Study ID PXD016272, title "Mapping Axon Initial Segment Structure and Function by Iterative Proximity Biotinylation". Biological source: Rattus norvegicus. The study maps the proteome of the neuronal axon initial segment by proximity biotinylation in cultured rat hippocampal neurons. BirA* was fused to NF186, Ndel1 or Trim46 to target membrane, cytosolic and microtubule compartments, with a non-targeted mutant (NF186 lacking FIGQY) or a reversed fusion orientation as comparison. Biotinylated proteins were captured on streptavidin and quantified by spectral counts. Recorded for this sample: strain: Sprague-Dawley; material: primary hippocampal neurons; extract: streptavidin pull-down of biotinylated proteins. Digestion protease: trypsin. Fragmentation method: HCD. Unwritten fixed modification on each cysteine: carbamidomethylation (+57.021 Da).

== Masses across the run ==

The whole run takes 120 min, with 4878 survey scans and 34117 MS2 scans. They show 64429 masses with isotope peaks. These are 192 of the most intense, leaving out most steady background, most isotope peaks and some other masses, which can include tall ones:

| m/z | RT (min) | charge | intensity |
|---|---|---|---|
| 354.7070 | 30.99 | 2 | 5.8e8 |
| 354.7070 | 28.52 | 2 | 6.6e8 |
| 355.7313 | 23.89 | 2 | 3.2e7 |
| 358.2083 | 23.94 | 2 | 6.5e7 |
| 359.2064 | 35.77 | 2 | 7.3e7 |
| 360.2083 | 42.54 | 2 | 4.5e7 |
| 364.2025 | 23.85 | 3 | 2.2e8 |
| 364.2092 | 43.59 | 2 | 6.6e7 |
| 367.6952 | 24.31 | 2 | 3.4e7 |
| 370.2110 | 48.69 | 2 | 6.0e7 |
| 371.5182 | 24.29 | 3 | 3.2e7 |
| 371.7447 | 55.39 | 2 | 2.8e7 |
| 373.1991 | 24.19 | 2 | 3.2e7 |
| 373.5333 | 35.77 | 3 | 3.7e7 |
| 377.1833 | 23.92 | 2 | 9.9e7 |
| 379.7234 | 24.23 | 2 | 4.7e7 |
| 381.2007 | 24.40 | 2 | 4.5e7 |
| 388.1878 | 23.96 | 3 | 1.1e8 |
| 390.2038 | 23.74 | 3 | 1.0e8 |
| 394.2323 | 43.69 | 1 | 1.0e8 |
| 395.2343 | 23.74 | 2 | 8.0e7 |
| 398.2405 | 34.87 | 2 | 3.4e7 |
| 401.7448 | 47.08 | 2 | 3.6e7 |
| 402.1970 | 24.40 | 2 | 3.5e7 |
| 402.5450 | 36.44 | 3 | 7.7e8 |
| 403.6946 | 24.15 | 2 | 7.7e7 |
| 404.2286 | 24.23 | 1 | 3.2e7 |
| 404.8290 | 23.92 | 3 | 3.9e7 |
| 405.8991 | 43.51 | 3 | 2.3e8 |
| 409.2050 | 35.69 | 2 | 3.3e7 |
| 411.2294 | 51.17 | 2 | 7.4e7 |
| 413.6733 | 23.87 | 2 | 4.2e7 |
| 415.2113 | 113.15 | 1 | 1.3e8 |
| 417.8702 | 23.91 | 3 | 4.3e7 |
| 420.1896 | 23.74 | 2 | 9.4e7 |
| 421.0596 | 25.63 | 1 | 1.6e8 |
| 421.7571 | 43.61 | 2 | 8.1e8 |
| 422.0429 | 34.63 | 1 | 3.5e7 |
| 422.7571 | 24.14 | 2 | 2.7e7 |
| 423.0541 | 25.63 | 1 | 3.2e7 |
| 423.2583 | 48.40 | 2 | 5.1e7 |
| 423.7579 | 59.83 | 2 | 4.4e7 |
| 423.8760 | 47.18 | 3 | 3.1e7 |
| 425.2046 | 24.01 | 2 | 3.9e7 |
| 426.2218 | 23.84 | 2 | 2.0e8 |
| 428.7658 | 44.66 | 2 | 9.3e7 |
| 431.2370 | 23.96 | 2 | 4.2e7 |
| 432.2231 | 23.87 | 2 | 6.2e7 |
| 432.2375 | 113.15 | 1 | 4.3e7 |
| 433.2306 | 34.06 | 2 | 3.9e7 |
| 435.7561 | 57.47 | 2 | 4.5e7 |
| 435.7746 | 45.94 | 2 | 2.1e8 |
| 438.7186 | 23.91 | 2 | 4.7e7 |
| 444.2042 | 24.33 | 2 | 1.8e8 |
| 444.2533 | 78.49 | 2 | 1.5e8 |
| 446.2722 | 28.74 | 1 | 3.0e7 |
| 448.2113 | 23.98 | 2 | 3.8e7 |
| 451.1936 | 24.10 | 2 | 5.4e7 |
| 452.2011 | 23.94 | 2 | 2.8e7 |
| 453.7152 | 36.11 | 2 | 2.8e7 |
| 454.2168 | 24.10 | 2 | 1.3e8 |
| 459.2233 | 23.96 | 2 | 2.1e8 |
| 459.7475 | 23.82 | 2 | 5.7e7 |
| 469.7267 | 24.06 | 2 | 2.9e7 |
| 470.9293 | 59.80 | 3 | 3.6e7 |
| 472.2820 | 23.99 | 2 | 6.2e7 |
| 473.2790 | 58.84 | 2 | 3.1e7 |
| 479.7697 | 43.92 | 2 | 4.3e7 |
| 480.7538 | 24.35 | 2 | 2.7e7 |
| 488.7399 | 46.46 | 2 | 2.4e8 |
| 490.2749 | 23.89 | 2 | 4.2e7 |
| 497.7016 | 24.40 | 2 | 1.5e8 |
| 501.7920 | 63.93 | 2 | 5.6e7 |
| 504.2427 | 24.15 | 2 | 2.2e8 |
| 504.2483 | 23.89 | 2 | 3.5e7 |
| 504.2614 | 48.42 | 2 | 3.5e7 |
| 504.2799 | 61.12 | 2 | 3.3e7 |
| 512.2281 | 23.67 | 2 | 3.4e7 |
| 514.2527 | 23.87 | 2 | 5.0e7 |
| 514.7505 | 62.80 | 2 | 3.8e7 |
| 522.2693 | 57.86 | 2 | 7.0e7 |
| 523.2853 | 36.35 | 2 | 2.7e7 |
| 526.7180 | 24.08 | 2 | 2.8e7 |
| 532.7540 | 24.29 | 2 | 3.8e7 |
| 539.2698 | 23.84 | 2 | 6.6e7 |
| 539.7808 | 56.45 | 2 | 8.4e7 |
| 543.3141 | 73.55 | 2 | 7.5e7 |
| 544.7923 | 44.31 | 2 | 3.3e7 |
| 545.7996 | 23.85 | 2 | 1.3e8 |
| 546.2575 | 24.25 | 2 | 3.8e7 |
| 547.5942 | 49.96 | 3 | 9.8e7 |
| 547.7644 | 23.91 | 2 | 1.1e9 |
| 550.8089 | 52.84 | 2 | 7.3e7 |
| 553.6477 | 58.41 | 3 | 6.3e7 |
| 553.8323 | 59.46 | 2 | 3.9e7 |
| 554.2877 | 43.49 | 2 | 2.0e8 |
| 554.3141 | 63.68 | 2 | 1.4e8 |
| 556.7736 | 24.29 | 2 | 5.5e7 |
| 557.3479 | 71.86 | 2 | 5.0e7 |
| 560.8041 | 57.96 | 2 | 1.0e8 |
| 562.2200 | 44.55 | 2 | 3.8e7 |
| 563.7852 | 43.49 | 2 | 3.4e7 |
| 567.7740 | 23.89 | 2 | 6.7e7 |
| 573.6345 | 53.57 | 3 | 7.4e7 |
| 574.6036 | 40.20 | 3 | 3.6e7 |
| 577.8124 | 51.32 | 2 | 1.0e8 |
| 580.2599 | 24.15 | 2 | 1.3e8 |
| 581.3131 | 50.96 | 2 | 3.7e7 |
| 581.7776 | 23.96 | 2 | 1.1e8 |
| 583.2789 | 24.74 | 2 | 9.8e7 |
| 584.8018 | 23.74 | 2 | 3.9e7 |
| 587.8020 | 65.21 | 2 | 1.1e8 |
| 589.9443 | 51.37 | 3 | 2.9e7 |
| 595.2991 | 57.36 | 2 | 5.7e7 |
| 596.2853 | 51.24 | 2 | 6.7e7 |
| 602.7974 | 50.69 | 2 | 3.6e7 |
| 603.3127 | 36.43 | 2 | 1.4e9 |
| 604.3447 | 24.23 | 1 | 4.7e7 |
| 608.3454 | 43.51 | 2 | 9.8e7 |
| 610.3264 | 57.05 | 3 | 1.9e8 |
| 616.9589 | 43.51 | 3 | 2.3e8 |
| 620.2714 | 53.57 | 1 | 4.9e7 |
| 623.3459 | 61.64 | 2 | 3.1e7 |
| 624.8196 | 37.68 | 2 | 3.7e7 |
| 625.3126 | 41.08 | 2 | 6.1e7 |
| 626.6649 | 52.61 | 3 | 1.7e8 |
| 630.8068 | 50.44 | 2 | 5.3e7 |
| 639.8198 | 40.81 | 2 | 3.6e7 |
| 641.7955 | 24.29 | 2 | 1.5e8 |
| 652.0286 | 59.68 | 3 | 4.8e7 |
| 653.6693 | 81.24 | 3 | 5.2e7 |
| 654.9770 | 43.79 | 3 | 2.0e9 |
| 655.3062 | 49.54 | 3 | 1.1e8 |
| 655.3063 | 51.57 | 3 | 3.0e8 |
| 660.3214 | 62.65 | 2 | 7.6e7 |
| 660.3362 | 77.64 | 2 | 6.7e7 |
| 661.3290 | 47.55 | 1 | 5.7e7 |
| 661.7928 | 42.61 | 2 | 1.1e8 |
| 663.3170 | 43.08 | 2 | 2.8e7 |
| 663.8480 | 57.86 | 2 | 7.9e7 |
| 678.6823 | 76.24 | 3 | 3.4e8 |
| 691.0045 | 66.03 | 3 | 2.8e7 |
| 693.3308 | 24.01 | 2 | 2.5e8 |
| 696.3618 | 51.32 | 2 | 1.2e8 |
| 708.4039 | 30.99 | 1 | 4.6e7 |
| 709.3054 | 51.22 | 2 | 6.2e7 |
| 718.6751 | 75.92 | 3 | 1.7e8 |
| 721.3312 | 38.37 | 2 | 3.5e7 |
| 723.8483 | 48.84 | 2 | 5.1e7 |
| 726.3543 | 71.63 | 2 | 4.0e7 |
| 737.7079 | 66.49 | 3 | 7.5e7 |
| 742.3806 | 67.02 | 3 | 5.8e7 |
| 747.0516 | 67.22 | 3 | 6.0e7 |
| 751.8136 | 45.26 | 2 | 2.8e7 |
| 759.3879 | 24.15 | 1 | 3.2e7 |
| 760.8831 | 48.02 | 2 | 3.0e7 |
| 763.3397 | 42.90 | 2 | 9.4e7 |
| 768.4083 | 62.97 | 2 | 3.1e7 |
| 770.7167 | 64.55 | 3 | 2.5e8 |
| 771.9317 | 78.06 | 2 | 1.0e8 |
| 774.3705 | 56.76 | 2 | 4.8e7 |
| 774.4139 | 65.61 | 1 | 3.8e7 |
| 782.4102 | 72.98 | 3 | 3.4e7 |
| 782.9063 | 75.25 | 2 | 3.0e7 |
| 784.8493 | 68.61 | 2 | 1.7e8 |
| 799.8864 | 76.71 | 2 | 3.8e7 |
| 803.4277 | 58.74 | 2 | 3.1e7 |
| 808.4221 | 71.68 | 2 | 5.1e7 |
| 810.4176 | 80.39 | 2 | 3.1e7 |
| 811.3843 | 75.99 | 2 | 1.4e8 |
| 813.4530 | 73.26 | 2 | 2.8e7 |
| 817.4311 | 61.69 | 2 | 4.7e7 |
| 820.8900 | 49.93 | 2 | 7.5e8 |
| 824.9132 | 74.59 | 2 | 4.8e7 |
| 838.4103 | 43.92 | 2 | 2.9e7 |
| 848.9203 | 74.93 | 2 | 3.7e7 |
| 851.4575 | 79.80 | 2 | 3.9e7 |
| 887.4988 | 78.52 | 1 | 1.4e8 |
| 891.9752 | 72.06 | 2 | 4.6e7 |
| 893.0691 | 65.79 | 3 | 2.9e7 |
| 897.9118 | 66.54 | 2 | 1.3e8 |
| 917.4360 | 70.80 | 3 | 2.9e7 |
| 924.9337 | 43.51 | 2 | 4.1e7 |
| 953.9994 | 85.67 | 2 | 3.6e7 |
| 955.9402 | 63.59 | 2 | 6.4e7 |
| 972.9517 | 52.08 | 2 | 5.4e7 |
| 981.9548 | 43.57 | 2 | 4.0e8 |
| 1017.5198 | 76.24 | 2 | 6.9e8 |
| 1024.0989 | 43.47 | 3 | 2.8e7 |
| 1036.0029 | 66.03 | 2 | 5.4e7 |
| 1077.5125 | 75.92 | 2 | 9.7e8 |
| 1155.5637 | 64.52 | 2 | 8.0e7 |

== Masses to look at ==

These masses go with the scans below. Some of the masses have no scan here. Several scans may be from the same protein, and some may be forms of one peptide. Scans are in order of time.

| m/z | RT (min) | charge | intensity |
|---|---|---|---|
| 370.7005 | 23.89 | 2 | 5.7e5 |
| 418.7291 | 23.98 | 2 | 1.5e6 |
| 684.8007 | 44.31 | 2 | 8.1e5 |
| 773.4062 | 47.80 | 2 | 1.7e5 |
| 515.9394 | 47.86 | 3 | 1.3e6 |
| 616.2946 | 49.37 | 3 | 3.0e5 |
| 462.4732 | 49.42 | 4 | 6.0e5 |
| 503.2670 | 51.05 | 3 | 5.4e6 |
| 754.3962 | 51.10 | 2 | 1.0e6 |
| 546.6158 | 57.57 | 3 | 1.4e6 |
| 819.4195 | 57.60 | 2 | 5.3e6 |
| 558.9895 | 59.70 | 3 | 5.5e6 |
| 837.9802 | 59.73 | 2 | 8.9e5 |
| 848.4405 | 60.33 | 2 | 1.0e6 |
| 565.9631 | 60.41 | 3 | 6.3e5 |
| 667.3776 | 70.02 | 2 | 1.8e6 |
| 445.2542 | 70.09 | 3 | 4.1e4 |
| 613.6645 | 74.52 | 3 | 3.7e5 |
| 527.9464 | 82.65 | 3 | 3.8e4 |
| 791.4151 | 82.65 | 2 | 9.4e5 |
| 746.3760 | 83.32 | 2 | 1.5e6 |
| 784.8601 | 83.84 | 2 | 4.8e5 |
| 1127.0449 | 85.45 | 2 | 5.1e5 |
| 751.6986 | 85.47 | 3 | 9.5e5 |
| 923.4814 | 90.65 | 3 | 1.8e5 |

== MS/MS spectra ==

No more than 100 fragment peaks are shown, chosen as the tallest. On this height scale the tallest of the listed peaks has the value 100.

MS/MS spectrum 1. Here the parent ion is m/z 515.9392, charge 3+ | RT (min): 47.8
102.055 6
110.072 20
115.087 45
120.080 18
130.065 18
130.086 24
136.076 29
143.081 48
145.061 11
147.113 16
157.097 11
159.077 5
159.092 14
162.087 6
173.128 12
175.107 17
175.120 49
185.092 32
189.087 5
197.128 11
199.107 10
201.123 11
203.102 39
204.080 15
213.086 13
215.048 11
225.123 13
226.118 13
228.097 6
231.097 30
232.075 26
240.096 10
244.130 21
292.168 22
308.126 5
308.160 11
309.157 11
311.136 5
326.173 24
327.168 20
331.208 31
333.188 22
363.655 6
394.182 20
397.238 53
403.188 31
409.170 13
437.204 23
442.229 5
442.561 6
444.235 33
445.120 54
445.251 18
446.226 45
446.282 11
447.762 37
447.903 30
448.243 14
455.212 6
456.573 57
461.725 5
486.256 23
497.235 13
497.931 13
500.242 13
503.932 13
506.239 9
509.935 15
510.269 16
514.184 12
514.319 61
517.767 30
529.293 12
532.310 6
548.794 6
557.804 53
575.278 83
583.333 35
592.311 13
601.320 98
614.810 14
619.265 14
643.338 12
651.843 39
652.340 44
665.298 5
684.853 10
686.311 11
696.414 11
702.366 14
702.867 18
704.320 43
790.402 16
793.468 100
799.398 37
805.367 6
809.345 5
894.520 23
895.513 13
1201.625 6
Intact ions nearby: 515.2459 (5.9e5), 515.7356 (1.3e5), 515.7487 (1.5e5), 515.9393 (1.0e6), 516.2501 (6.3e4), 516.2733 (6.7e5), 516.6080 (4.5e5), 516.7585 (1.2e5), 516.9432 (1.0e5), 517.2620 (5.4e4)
ID: AATTSGYTPLHLSAR (very high)
Protein: Ankyrin 3 (Ank3, A0ABK0M8U1)
Fragment assignments:
y1	175.120
y3	333.188
y5	583.333
y5^2	292.168
y6	696.414
y7	793.468
y7^2	397.238
y8	894.520
y8^2	447.762
y9^2	529.293
y10^2	557.804
y11	1201.625
y11^2	601.320
y12^2	651.843
y13^2	702.366
b2	143.081
b3	244.130
y10-H2O^2	548.794
y11-H2O^2	592.311
b3-H2O	226.118
b4-H2O	327.168
a2	115.087
prec-H2O^3	509.935
prec-NH3^3	510.269
int(SGY)	308.126
int(TSGY)	409.170
imm. H	110.072
imm. Y	136.076
y12^2 iso1	652.340
y13^2 iso1	702.867

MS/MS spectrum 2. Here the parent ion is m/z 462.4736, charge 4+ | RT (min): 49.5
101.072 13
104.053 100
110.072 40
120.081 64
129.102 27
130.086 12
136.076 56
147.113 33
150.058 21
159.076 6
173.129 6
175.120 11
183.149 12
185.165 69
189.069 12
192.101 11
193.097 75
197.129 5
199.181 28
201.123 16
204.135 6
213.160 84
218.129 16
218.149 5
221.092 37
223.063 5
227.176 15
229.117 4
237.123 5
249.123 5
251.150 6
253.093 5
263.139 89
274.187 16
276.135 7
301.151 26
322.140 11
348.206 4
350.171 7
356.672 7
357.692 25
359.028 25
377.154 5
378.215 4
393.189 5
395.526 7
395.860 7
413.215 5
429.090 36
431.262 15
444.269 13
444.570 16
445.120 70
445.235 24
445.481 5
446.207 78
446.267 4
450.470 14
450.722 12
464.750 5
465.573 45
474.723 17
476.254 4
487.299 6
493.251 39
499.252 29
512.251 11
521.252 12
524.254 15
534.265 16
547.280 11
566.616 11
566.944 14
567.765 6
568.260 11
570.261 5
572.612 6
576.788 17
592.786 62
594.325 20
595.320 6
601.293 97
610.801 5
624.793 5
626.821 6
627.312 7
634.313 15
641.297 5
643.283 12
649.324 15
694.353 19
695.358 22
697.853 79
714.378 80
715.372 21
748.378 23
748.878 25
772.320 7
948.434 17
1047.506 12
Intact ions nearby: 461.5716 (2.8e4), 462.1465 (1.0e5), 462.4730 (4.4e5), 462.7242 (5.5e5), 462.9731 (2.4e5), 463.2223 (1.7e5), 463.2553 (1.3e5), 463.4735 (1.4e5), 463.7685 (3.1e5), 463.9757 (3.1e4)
ID: MGYTPLHVGCHYGNIK (very high)
Protein: Ankyrin 3 (Ank3, A0ABK0M8U1)
Fragment assignments:
y1	147.113
y4	431.262
y5	594.325
y7^2	446.207
y8	948.434
y8^2	474.723
y9	1047.506
y9^2	524.254
y10^2	592.786
y10^3	395.526
y11^2	649.324
y12^2	697.853
y12^3	465.573
y13^2	748.378
y13^3	499.252
y15^3	572.612
b2	189.069
y1-H2O	129.102
y1-NH3	130.086
int(GYT)	322.140
int(PLH)	348.206
imm. M	104.053
imm. H	110.072
imm. Y	136.076
y10^3 iso1	395.860
y13^2 iso1	748.878

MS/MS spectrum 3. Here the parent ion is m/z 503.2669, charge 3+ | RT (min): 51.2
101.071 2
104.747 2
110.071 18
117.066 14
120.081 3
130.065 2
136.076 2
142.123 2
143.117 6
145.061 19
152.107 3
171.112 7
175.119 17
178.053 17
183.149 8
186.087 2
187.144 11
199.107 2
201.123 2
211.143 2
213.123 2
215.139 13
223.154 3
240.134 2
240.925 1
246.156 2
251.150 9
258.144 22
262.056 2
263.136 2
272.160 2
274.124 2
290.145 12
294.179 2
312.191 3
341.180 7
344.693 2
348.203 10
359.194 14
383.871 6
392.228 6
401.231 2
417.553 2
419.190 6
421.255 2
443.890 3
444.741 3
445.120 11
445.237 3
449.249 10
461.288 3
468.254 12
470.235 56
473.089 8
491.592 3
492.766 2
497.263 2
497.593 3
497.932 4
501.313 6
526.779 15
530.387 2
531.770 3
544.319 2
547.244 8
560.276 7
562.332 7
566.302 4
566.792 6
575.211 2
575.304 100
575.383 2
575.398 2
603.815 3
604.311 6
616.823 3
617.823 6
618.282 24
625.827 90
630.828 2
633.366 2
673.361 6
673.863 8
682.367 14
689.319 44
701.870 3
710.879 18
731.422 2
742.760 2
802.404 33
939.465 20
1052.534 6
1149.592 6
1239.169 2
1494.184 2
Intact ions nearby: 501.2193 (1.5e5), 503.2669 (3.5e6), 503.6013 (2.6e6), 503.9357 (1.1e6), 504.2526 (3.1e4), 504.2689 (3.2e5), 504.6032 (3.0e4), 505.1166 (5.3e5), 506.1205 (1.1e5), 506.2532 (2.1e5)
ID: SGLTPLHLAAQEDR (very high)
Protein: Ankyrin 3 (Ank3, A0ABK0M8U1)
Fragment assignments:
y1	175.119
y2	290.145
y3	419.190
y4	547.244
y4^2	274.124
y5	618.282
y6	689.319
y7	802.404
y8	939.465
y8^2	470.235
y9	1052.534
y9^2	526.779
y10	1149.592
y10^2	575.304
y11^2	625.827
y11^3	417.553
y12^2	682.367
y13^2	710.879
b2	145.061
b3	258.144
b4	359.194
y10-H2O^2	566.302
y10-NH3^2	566.792
y11-H2O^2	616.823
y12-H2O^2	673.361
y12-NH3^2	673.863
y13-H2O^2	701.870
b3-H2O	240.134
b4-H2O	341.180
b7-H2O^2	344.693
b8-H2O^2	401.231
a2	117.066
prec-H2O^3	497.263
prec-NH3^3	497.593
int(GL-CO)	143.117
int(GL)	171.112
int(PL-CO)	183.149
int(LT-CO)	187.144
int(TP)	199.107
int(PL)	211.143
int(LT)	215.139
int(LH-CO)	223.154
int(LH)	251.150
int(GLT)	272.160
int(LTP-H2O)	294.179
int(LTP)	312.191
int(PLH)	348.203
int(TPLH)	449.249
int(PLHL)	461.288
imm. Q	101.071
imm. H	110.071
prec-NH3^3 iso1	497.932

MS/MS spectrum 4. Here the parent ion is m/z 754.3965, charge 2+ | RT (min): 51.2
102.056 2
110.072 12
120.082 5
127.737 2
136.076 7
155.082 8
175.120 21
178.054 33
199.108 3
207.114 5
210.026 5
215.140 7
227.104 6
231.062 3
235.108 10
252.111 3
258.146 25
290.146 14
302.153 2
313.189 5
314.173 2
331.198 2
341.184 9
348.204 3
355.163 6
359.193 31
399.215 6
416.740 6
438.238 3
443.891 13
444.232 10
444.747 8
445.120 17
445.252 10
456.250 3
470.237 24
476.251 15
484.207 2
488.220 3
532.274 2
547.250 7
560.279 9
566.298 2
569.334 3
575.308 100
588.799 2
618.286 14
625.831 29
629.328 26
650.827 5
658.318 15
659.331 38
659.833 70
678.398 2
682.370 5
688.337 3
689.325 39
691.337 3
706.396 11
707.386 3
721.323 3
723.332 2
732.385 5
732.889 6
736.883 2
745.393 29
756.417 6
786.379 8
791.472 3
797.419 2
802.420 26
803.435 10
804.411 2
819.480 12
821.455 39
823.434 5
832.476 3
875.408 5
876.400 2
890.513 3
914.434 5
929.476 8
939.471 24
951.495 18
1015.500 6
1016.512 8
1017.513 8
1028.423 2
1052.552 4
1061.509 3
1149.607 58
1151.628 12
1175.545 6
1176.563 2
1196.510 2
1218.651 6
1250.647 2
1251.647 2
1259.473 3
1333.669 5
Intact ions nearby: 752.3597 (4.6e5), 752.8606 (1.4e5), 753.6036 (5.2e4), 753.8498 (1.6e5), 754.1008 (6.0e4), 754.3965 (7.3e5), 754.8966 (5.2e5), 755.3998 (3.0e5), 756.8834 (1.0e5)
The same neutral mass as scan 3, at another charge and at about the same time. The peaks in common include scan 3's y6, y8, y8^2, y9, y10, y10^2, y11^2 and y12^2.
ID: SGLTPLHLAAQEDR (very high)
Protein: Ankyrin 3 (Ank3, A0ABK0M8U1)
Fragment assignments:
y1	175.120
y2	290.146
y4	547.250
y5	618.286
y6	689.325
y8	939.471
y8^2	470.237
y9	1052.552
y10	1149.607
y10^2	575.308
y11	1250.647
y11^2	625.831
y12^2	682.370
b3	258.146
b4	359.193
b5	456.250
b6	569.334
b7	706.396
b8	819.480
b9	890.513
b12	1218.651
b13	1333.669
y10-H2O^2	566.298
b4-H2O	341.184
b5-H2O	438.238
a4	331.198
a7	678.398
prec-H2O^2	745.393
int(TP)	199.108
int(LT)	215.140
int(PLH)	348.204
imm. E	102.056
imm. H	110.072
y11 iso1	1251.647

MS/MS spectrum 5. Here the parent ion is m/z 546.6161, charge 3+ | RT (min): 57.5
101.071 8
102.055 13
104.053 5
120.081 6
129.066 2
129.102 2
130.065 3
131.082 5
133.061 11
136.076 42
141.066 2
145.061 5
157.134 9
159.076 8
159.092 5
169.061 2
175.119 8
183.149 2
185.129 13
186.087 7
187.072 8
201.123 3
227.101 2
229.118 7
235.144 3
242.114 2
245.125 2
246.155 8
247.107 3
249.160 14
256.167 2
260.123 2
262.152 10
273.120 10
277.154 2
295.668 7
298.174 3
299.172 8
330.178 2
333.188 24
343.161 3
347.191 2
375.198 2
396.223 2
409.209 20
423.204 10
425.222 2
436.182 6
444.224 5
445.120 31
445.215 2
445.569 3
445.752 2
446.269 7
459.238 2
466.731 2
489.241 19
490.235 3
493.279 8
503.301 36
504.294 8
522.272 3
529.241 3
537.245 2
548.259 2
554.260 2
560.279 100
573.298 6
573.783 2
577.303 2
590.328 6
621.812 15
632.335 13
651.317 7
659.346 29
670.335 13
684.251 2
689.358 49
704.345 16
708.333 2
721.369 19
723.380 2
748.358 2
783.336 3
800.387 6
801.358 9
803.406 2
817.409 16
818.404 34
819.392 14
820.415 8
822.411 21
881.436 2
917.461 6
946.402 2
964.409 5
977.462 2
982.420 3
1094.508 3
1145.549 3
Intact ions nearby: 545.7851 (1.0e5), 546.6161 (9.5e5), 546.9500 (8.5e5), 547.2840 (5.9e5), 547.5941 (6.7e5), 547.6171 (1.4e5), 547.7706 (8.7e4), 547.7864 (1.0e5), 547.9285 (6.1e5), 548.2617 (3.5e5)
ID: LANPPPMVEGEGLASR (very high)
Protein: Ankyrin 3 (Ank3, A0ABK0M8U1)
Fragment assignments:
y1	175.119
y2	262.152
y3	333.188
y4	446.269
y6	632.335
y7	689.358
y8	818.404
y9	917.461
y9^2	459.238
y11	1145.549
y12^2	621.812
y13^2	670.335
b2	185.129
b3	299.172
b4	396.223
b5	493.279
b6	590.328
b7	721.369
y2-NH3	245.125
y8-H2O	800.387
b6-NH3	573.298
b7-NH3	704.345
b8-NH3	803.406
a2	157.134
int(PPPM)	423.204
int(PPMV)	425.222
int(PPPMV)	522.272
int(PPMVE)	554.260
int(PPPMVE)	651.317
imm. E	102.055
imm. M	104.053

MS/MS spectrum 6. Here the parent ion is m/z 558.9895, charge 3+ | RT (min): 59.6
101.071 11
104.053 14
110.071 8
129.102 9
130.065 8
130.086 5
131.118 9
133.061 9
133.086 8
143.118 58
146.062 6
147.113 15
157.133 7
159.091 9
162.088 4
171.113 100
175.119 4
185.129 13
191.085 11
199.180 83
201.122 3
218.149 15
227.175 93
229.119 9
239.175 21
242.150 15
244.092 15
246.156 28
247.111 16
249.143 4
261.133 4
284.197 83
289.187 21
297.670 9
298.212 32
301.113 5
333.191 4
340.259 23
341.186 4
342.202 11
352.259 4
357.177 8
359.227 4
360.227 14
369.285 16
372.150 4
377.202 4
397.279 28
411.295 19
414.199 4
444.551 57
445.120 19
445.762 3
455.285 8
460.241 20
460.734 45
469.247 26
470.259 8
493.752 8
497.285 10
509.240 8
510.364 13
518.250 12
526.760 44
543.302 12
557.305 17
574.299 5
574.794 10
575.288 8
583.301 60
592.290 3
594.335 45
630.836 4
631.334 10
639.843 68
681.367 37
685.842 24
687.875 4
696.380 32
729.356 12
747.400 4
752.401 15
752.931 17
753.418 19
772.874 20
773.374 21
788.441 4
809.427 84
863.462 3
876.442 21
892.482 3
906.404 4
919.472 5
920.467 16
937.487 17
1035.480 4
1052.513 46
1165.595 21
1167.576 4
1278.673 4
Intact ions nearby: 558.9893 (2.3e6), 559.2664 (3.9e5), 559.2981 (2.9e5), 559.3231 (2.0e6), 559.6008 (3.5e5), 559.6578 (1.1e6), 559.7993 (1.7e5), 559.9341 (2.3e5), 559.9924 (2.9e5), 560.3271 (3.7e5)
ID: VALLLLDQGASPHAAAK (very high)
Protein: Ankyrin 3 (Ank3, A0ABK0M8U1)
Fragment assignments:
y1	147.113
y2	218.149
y3	289.187
y4	360.227
y5	497.285
y5^2	249.143
y6	594.335
y6^2	297.670
y7	681.367
y7^2	341.186
y8	752.401
y9	809.427
y10	937.487
y10^2	469.247
y11	1052.513
y11^2	526.760
y12	1165.595
y12^2	583.301
y13	1278.673
y13^2	639.843
y14^2	696.380
y15^2	752.931
y16^2	788.441
b2	171.113
b3	284.197
b4	397.279
b5	510.364
y1-H2O	129.102
y1-NH3	130.086
y2-NH3	201.122
y10-H2O	919.472
y10-NH3	920.467
y10-H2O^2	460.241
y10-NH3^2	460.734
y11-NH3	1035.480
y11-NH3^2	518.250
y12-H2O^2	574.299
y12-NH3^2	574.794
y13-H2O^2	630.836
y13-NH3^2	631.334
y14-NH3^2	687.875
a2	143.118
a4	369.285
int(AL-CO)	157.133
int(AL)	185.129
int(LL-CO)	199.180
int(LL)	227.175
int(LD)	229.119
int(DQ)	244.092
int(ALL)	298.212
int(DQG)	301.113
int(LLL)	340.259
int(LLD)	342.202
int(LDQ)	357.177
int(DQGA)	372.150
int(ALLL)	411.295
int(LDQG)	414.199
int(LLLD)	455.285
int(LLDQ)	470.259
imm. Q	101.071
imm. H	110.071

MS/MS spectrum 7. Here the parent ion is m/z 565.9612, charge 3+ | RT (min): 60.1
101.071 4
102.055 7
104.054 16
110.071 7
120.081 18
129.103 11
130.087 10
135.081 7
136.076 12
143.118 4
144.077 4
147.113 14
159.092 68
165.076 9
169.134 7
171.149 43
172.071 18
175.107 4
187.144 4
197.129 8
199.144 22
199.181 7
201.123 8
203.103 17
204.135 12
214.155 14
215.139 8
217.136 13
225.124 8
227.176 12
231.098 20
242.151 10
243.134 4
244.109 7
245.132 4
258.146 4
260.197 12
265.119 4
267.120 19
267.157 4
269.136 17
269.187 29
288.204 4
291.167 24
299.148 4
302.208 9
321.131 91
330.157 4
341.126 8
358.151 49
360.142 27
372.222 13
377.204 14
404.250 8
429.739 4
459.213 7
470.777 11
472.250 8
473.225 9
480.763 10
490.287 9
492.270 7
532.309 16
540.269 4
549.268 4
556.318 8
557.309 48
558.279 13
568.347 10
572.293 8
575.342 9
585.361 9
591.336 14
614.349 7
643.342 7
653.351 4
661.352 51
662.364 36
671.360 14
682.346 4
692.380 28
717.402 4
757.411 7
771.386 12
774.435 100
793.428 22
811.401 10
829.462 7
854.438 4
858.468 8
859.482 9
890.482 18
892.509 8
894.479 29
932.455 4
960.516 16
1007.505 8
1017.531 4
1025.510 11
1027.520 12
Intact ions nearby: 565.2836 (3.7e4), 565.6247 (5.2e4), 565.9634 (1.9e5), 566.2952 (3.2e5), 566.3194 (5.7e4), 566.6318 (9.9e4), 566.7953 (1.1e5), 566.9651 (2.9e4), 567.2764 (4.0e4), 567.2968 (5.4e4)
ID: VVTEEIMTTTTITEK (very high)
Protein: Ankyrin 3 (Ank3, A0ABK0M8U1)
Fragment assignments:
y1	147.113
y3	377.204
y4	490.287
y5	591.336
y6	692.380
y7	793.428
y8	894.479
y9	1025.510
b2	199.144
b5	558.279
b6	671.360
y1-H2O	129.103
y1-NH3	130.087
y2-H2O	258.146
y9-H2O	1007.505
b5-H2O	540.269
b6-H2O	653.351
a2	171.149
imm. E	102.055
imm. M	104.054
Likely interfering peptide: NGWLEQISGK (2+, m/z 566.29): b2 172.071, y2 204.135, y3 291.167, b3 358.151, y4 404.250, y5 532.309, y6 661.352, y7 774.435, y8 960.516, y9 1017.531

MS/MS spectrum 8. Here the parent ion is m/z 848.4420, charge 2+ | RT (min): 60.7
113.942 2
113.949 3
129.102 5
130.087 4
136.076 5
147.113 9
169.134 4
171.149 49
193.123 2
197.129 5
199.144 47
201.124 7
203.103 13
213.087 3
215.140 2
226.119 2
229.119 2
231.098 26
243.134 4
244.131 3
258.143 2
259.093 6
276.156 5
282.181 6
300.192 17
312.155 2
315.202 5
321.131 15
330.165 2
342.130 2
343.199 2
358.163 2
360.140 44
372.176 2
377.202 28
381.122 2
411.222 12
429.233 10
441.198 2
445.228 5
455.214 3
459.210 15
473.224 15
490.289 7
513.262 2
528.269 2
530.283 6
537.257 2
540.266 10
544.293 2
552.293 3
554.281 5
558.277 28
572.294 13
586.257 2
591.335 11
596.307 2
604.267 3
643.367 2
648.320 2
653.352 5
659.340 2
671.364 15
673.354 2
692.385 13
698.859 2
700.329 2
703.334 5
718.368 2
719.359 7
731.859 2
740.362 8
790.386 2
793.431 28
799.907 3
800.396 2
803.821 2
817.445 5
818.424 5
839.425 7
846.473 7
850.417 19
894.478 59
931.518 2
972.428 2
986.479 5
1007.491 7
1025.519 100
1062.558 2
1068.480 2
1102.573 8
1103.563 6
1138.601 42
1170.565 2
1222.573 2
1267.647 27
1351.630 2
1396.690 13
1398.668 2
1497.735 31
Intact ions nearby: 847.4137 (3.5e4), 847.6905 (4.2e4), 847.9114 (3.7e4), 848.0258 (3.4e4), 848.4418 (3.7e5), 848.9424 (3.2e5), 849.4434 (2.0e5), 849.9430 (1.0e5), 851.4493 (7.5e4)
Same neutral mass as scan 7, in a different charge state. Recurring here: scan 7's y1, y3, y4, y5, y6, y7, y8 and y9.
ID: VVTEEIMTTTTITEK (very high)
Protein: Ankyrin 3 (Ank3, A0ABK0M8U1)
Fragment assignments:
y1	147.113
y2	276.156
y3	377.202
y4	490.289
y5	591.335
y6	692.385
y7	793.431
y8	894.478
y9	1025.519
y9^2	513.262
y10	1138.601
y11	1267.647
y12	1396.690
y13	1497.735
b2	199.144
b3	300.192
b4	429.233
b5	558.277
b6	671.364
y1-H2O	129.102
y1-NH3	130.087
y2-H2O	258.143
y13-H2O^2	740.362
y14-NH3^2	790.386
b3-H2O	282.181
b4-H2O	411.222
b5-H2O	540.266
b6-H2O	653.352
b9-H2O	986.479
a2	171.149
a5	530.283
a6	643.367
int(TI-H2O)	197.129
int(VT)	201.124
int(TT)	203.103
int(TE-H2O)	213.087
int(TI)	215.140
int(TE)	231.098
int(EI)	243.134
int(EE)	259.093
int(VTE-H2O)	312.155
int(VTE)	330.165
int(TEE-H2O)	342.130
int(TEE)	360.140
int(EEI)	372.176
int(TITE)	445.228
int(VTEE)	459.210
int(TEEI)	473.224

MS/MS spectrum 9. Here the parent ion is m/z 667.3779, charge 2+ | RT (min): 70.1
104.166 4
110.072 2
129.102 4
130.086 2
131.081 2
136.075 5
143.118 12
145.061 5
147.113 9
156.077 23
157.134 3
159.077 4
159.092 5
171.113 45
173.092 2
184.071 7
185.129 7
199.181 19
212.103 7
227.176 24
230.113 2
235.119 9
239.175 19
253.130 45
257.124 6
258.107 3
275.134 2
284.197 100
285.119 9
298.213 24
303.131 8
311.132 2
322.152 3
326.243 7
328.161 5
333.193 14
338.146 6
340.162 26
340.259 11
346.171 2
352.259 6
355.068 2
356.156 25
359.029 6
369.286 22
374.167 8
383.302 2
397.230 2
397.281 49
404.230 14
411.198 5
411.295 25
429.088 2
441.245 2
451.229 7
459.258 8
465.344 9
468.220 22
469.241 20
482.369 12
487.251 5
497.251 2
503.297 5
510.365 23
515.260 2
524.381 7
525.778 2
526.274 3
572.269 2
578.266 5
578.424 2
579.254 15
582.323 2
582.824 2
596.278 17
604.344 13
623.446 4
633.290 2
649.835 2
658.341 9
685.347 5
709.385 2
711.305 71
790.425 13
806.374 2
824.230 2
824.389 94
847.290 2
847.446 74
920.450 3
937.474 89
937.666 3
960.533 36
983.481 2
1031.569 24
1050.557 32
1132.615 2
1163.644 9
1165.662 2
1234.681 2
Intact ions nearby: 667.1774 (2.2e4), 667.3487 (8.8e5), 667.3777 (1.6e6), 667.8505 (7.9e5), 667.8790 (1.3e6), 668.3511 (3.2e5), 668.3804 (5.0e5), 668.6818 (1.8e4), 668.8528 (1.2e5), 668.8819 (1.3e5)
Compared with scan 6, the neutral mass is about 341.21 Da lighter. Recurring here: scan 6's b2, b3, b4 and b5. Shifted by that mass: scan 6's y5 to 156.077 (y1 here), y6 to 253.130 (y2 here), y7 to 340.162 (y3 here), y8 to 411.198 (y4 here), y9 to 468.220 (y5 here).
ID: VALLLLDQGASPH (very high)
Protein: Ankyrin 3 (Ank3, A0ABK0M8U1)
Fragment assignments:
y1	156.077
y2	253.130
y3	340.162
y4	411.198
y5	468.220
y6	596.278
y7	711.305
y7^2	356.156
y8	824.389
y9	937.474
y9^2	469.241
y10	1050.557
y10^2	525.778
y11	1163.644
y11^2	582.323
y12	1234.681
b2	171.113
b3	284.197
b4	397.281
b5	510.365
b6	623.446
y2-H2O	235.119
y3-H2O	322.152
y6-H2O	578.266
y6-NH3	579.254
y8-H2O	806.374
y9-NH3	920.450
a2	143.118
a4	369.286
a5	482.369
int(AS-CO)	131.081
int(AL-CO)	157.134
int(AS)	159.077
int(AL)	185.129
int(LL-CO)	199.181
int(LL)	227.176
int(QGA)	257.124
int(ALL)	298.213
int(LLL)	340.259
int(ALLL)	411.295
imm. H	110.072
y11^2 iso1	582.824

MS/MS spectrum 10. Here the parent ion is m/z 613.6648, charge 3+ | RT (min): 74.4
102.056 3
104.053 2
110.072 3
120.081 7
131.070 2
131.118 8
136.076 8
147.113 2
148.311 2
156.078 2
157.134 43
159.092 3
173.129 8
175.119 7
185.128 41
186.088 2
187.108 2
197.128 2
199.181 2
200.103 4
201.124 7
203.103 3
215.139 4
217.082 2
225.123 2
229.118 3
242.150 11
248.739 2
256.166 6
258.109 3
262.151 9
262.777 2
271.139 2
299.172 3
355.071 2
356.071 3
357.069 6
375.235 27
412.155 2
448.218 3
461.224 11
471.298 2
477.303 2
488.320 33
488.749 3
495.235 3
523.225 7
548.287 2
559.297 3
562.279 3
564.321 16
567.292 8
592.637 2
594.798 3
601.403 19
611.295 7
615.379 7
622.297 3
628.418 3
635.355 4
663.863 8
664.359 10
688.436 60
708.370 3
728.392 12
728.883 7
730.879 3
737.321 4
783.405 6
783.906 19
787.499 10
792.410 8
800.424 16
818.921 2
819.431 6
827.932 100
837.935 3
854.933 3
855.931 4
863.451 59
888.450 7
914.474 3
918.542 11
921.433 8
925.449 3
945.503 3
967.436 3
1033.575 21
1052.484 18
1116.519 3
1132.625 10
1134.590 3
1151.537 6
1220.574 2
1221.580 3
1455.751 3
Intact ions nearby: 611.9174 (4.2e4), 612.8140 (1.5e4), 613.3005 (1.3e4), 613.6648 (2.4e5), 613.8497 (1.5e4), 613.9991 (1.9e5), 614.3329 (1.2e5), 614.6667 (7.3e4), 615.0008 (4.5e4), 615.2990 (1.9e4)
ID: LAAQEGHVDMVSLLLSR (very high)
Protein: Ankyrin 3 (Ank3, A0ABK0M8U1)
Fragment assignments:
y1	175.119
y2	262.151
y3	375.235
y4	488.320
y5	601.403
y6	688.436
y7	787.499
y8	918.542
y9	1033.575
y11^2	635.355
y12^2	663.863
y13	1455.751
y13^2	728.392
y14^2	792.410
y15^2	827.932
y16^2	863.451
b2	185.128
b3	256.166
b9	921.433
b9^2	461.224
b10	1052.484
b11	1151.537
y4-NH3	471.298
y14-H2O^2	783.405
y14-NH3^2	783.906
y15-H2O^2	818.921
y16-NH3^2	854.933
b12-H2O	1220.574
a2	157.134
int(SL-CO)	173.129
int(VS)	187.108
int(AQ)	200.103
int(SL)	201.124
int(QE)	258.109
int(AAQ)	271.139
imm. E	102.056
imm. M	104.053
imm. H	110.072
y12^2 iso1	664.359
b12-H2O iso1	1221.580

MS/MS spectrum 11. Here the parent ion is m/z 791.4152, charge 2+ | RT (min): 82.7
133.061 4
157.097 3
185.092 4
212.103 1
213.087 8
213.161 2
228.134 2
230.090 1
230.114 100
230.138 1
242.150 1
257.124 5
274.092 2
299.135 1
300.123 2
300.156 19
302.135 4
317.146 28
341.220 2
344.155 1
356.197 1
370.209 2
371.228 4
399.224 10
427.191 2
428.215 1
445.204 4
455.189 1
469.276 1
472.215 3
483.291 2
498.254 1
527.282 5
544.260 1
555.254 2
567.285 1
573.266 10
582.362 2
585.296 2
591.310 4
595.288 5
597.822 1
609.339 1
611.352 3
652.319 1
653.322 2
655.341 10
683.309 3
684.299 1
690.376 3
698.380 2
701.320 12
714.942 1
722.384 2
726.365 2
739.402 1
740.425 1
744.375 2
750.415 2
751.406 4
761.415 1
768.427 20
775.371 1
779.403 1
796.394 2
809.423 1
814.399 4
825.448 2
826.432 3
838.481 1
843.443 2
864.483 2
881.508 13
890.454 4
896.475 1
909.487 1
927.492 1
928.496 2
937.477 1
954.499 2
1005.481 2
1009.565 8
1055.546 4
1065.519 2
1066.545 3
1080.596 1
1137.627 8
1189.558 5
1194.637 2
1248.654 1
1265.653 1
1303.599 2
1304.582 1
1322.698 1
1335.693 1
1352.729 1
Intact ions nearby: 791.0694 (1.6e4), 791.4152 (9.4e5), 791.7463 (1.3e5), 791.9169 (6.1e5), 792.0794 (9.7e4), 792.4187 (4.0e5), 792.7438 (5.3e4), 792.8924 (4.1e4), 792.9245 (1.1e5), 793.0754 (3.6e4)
ID: ADIVQQLLQQGASPN (very high)
Protein: Ankyrin 3 (Ank3, A0ABK0M8U1)
Fragment assignments:
y1	133.061
y2	230.114
y3	317.146
y5	445.204
y6	573.266
y7	701.320
y8	814.399
y9	927.492
y10	1055.546
b3	300.156
b4	399.224
b5	527.282
b6	655.341
b7	768.427
b8	881.508
b9	1009.565
b10	1137.627
b11	1194.637
b13	1352.729
y2-H2O	212.103
y2-NH3	213.087
y3-H2O	299.135
y3-NH3	300.123
y5-H2O	427.191
y6-H2O	555.254
y7-H2O	683.309
y7-NH3	684.299
y8-H2O	796.394
y9-H2O	909.487
y12-NH3	1265.653
b7-H2O	750.415
b7-NH3	751.406
b8-NH3	864.483
b12-NH3	1248.654
b13-NH3	1335.693
a4	371.228
a7	740.425
int(SP-CO)	157.097
int(SP)	185.092
int(IV)	213.161
int(VQ)	228.134
int(QL)	242.150
int(QQ)	257.124
int(IVQ)	341.220
int(QGAS)	344.155
int(QQL)	370.209
int(IVQQ)	469.276
int(QQLL)	483.291

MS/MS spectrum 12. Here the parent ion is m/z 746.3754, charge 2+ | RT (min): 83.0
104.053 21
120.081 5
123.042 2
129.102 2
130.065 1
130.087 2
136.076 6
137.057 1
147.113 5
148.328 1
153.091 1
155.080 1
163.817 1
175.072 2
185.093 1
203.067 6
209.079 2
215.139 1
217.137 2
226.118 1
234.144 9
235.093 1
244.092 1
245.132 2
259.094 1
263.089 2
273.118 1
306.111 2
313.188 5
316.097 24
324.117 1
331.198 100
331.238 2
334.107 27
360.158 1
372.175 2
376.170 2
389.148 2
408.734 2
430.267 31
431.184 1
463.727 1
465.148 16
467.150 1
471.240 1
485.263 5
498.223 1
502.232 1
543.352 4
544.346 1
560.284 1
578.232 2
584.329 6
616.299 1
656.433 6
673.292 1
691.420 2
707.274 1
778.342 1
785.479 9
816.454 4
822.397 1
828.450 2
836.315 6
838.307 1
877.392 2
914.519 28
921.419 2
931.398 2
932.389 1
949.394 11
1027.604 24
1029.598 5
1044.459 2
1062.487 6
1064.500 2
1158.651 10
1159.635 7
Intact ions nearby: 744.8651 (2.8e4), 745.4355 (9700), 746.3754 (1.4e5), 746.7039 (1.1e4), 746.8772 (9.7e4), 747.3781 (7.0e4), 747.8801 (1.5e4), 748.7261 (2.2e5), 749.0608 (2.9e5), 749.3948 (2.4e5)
ID: DSMMIEELLVPSK (very high)
Protein: Ankyrin 3 (Ank3, A0ABK0M8U1)
Fragment assignments:
y1	147.113
y2	234.144
y3	331.198
y4	430.267
y5	543.352
y6	656.433
y7	785.479
y8	914.519
y9	1027.604
y10	1158.651
b2	203.067
b3	334.107
b4	465.148
b5	578.232
b6	707.274
b7	836.315
b8	949.394
b9	1062.487
y1-H2O	129.102
y1-NH3	130.087
y3-H2O	313.188
b3-H2O	316.097
b8-H2O	931.398
a2	175.072
a3	306.111
int(PS)	185.093
int(MI-CO)	217.137
int(MM-CO)	235.093
int(MI)	245.132
int(EE)	259.094
int(MM)	263.089
int(IEE)	372.175
int(MMI)	376.170
int(IEEL)	485.263
imm. M	104.053

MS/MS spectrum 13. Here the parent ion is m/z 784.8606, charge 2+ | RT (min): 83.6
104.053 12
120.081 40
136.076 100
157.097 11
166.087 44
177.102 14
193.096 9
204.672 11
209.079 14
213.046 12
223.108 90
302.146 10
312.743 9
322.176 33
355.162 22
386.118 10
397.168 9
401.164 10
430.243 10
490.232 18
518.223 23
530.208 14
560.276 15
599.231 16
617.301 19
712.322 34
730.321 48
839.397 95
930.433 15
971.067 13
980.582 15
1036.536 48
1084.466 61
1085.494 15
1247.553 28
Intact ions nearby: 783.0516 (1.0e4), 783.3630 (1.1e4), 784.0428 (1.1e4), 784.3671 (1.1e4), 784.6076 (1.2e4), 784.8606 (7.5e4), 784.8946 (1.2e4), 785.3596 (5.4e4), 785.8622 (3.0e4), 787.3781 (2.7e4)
ID: ELGDDSLPAEGYVGF (high)
Protein: Ankyrin 3 (Ank3, A0ABK0M8U1)
Fragment assignments:
y1	166.087
y2	223.108
y3	322.176
y8	839.397
b5	530.208
b7	730.321
b11	1084.466
b12	1247.553
b4-H2O	397.168
b6-H2O	599.231
b7-H2O	712.322
int(VG)	157.097
int(PAEG)	355.162
int(LGDD)	401.164
int(PAEGY)	518.223
imm. F	120.081
imm. Y	136.076

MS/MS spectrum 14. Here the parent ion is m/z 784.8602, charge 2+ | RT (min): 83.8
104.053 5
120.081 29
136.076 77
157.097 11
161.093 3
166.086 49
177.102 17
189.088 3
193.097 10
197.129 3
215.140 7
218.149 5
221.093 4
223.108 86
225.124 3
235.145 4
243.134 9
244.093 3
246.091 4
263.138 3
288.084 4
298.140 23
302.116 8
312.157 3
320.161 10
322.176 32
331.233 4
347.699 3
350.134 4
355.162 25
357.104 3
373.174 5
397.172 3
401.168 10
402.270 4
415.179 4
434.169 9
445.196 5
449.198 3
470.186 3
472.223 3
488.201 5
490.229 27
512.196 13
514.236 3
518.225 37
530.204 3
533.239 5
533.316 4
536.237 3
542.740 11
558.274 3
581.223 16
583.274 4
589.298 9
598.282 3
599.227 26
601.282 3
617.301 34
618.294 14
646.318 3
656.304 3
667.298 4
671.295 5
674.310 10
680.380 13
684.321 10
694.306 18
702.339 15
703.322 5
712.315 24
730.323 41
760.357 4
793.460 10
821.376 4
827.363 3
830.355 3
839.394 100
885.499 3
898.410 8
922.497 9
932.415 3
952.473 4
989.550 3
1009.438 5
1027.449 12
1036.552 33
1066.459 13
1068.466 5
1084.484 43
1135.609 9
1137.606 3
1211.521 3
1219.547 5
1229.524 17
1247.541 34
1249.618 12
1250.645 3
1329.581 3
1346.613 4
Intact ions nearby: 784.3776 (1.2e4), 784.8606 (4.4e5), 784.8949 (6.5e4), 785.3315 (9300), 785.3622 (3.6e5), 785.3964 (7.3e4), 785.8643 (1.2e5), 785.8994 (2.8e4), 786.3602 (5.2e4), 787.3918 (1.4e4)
Same precursor as scan 13 and at about the same time. The peaks in common include that scan's b5, b7, b11, b12, y1, y2, y3 and y8.
ID: ELGDDSLPAEGYVGF (very high)
Protein: Ankyrin 3 (Ank3, A0ABK0M8U1)
Fragment assignments:
y1	166.086
y2	223.108
y3	322.176
y6	671.295
y8	839.394
y9	952.473
b2	243.134
b4	415.179
b5	530.204
b7	730.323
b8	827.363
b9	898.410
b10	1027.449
b11	1084.484
b12	1247.541
b13	1346.613
y8-H2O	821.376
b2-H2O	225.124
b4-H2O	397.172
b5-H2O	512.196
b6-H2O	599.227
b7-H2O	712.315
b10-H2O	1009.438
b11-H2O	1066.459
b12-H2O	1229.524
a2	215.140
a12	1219.547
int(VG)	157.097
int(GY-CO)	193.097
int(GY)	221.093
int(YV-CO)	235.145
int(YV)	263.138
int(GDD)	288.084
int(PAE)	298.140
int(GYV)	320.161
int(EGY)	350.134
int(PAEG)	355.162
int(LGDD)	401.168
int(PAEGY)	518.225
imm. F	120.081
imm. Y	136.076

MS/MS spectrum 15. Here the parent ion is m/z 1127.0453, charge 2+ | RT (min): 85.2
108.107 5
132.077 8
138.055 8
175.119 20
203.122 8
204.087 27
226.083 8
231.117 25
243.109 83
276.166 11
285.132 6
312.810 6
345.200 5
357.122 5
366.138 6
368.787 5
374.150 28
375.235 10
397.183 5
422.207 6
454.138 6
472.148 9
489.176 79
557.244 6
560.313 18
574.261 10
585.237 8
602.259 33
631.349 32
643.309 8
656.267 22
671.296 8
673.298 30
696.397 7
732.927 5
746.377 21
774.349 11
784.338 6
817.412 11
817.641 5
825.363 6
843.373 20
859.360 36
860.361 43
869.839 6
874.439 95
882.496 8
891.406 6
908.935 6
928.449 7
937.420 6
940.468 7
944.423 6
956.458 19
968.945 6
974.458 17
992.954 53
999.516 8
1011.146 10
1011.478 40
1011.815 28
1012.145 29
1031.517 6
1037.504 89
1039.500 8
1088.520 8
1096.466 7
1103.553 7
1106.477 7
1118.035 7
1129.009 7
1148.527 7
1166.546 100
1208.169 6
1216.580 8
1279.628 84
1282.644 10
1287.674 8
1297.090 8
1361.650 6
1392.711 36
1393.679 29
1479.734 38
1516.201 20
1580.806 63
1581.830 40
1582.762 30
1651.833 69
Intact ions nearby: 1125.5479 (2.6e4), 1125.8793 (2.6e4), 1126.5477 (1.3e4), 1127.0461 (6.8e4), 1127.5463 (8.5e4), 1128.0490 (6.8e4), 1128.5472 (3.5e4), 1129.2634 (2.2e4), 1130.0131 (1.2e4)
ID: NQMDIATSLLEYGADANAVTR (very high)
Protein: Ankyrin 3 (Ank3, A0ABK0M8U1)
Fragment assignments:
y1	175.119
y2	276.166
y3	375.235
y5	560.313
y6	631.349
y7	746.377
y8	817.412
y9	874.439
y10	1037.504
y11	1166.546
y12	1279.628
y13	1392.711
y14	1479.734
y15	1580.806
y16	1651.833
y18^2	940.468
b2	243.109
b3	374.150
b4	489.176
b5	602.259
b6	673.298
b7	774.349
b9	974.458
b11	1216.580
y11-H2O	1148.527
b2-NH3	226.083
b3-NH3	357.122
b4-NH3	472.148
b5-NH3	585.237
b6-NH3	656.267
b8-H2O	843.373
b9-H2O	956.458
b12-H2O	1361.650
prec-H2O^2	1118.035

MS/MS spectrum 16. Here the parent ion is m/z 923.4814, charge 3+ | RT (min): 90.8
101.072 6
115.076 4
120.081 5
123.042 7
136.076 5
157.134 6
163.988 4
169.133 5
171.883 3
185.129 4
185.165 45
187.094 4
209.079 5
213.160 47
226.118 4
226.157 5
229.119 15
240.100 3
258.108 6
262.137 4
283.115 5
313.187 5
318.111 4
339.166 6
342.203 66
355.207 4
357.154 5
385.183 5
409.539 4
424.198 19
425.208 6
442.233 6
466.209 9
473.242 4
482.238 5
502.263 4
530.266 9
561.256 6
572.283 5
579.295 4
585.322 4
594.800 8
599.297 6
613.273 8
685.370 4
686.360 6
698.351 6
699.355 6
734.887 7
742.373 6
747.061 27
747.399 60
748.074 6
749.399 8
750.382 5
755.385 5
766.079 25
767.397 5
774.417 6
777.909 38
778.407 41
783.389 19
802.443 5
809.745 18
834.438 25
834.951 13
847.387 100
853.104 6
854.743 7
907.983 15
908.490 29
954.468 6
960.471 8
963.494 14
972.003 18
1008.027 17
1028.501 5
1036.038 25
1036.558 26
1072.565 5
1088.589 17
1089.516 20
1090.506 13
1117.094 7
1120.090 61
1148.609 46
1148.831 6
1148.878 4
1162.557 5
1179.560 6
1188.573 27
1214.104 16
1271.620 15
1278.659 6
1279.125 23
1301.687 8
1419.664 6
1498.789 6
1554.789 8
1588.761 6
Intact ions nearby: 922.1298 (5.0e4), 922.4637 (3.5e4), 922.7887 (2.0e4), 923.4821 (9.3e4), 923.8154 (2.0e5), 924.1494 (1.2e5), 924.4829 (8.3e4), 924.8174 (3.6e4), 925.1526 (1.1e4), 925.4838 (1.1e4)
ID: LVEMGPAGAQFLGPVIVEIPHFGSM(+15.99)R (very high)
Protein: Ankyrin 3 (Ank3, A0ABK0M8U1)
Fragment assignments:
y4	466.209
y5	613.273
y7	847.387
y7^2	424.198
y8	960.471
y9	1089.516
y10	1188.573
y10^2	594.800
y11	1301.687
y13^2	749.399
y14	1554.789
y14^2	777.909
y15^2	834.438
y16^2	907.983
y17^2	972.003
y19^2	1036.038
y21^2	1120.090
y22^2	1148.609
y23^2	1214.104
y23^3	809.745
y24^2	1278.659
b2	213.160
b3	342.203
b4	473.242
b5	530.266
b7	698.351
b8	755.385
b10	954.468
b13	1271.620
y7-CH4SO	783.389
y17-NH3^2	963.494
a2	185.165
int(GPA)	226.118
int(VE)	229.119
int(EMG)	318.111
int(PAGAQF)	572.283
imm. Q	101.072
imm. F	120.081
y14^2 iso1	778.407
y16^2 iso1	908.490

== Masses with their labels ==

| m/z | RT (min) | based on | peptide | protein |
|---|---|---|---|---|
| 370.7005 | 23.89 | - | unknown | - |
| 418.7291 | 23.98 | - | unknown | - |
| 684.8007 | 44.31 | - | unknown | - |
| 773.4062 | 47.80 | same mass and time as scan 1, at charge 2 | AATTSGYTPLHLSAR | Ank3 |
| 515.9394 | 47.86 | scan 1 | AATTSGYTPLHLSAR | Ank3 |
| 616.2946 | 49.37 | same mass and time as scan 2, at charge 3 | MGYTPLHVGCHYGNIK | Ank3 |
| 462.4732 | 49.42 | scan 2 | MGYTPLHVGCHYGNIK | Ank3 |
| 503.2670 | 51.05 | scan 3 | SGLTPLHLAAQEDR | Ank3 |
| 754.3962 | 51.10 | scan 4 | SGLTPLHLAAQEDR | Ank3 |
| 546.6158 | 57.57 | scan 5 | LANPPPMVEGEGLASR | Ank3 |
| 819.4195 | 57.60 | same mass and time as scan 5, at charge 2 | LANPPPMVEGEGLASR | Ank3 |
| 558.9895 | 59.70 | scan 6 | VALLLLDQGASPHAAAK | Ank3 |
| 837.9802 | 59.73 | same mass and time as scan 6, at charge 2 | VALLLLDQGASPHAAAK | Ank3 |
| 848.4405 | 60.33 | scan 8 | VVTEEIMTTTTITEK | Ank3 |
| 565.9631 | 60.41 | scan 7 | VVTEEIMTTTTITEK | Ank3 |
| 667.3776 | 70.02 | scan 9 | VALLLLDQGASPH | Ank3 |
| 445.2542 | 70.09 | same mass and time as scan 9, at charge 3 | VALLLLDQGASPH | Ank3 |
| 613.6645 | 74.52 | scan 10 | LAAQEGHVDMVSLLLSR | Ank3 |
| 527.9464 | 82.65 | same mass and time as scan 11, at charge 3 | ADIVQQLLQQGASPN | Ank3 |
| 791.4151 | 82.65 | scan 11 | ADIVQQLLQQGASPN | Ank3 |
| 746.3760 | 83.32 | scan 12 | DSMMIEELLVPSK | Ank3 |
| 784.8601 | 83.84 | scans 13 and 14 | ELGDDSLPAEGYVGF | Ank3 |
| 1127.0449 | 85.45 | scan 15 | NQMDIATSLLEYGADANAVTR | Ank3 |
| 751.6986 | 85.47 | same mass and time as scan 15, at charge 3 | NQMDIATSLLEYGADANAVTR | Ank3 |
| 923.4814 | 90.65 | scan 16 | LVEMGPAGAQFLGPVIVEIPHFGSM(+15.99)R | Ank3 |

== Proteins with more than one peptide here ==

- Scans 1, 2, 3, 4, 5, 6, 7, 8, 9, 10, 11, 12, 13, 14, 15 and 16: 13 peptides of Ankyrin 3 (Ank3, A0ABK0M8U1). These scans cover residues 495-524, 596-612, 625-645, 653-669, 679-692, 712-727, 800-814, 853-867, 894-906 and 991-1032 of its 4292 residues.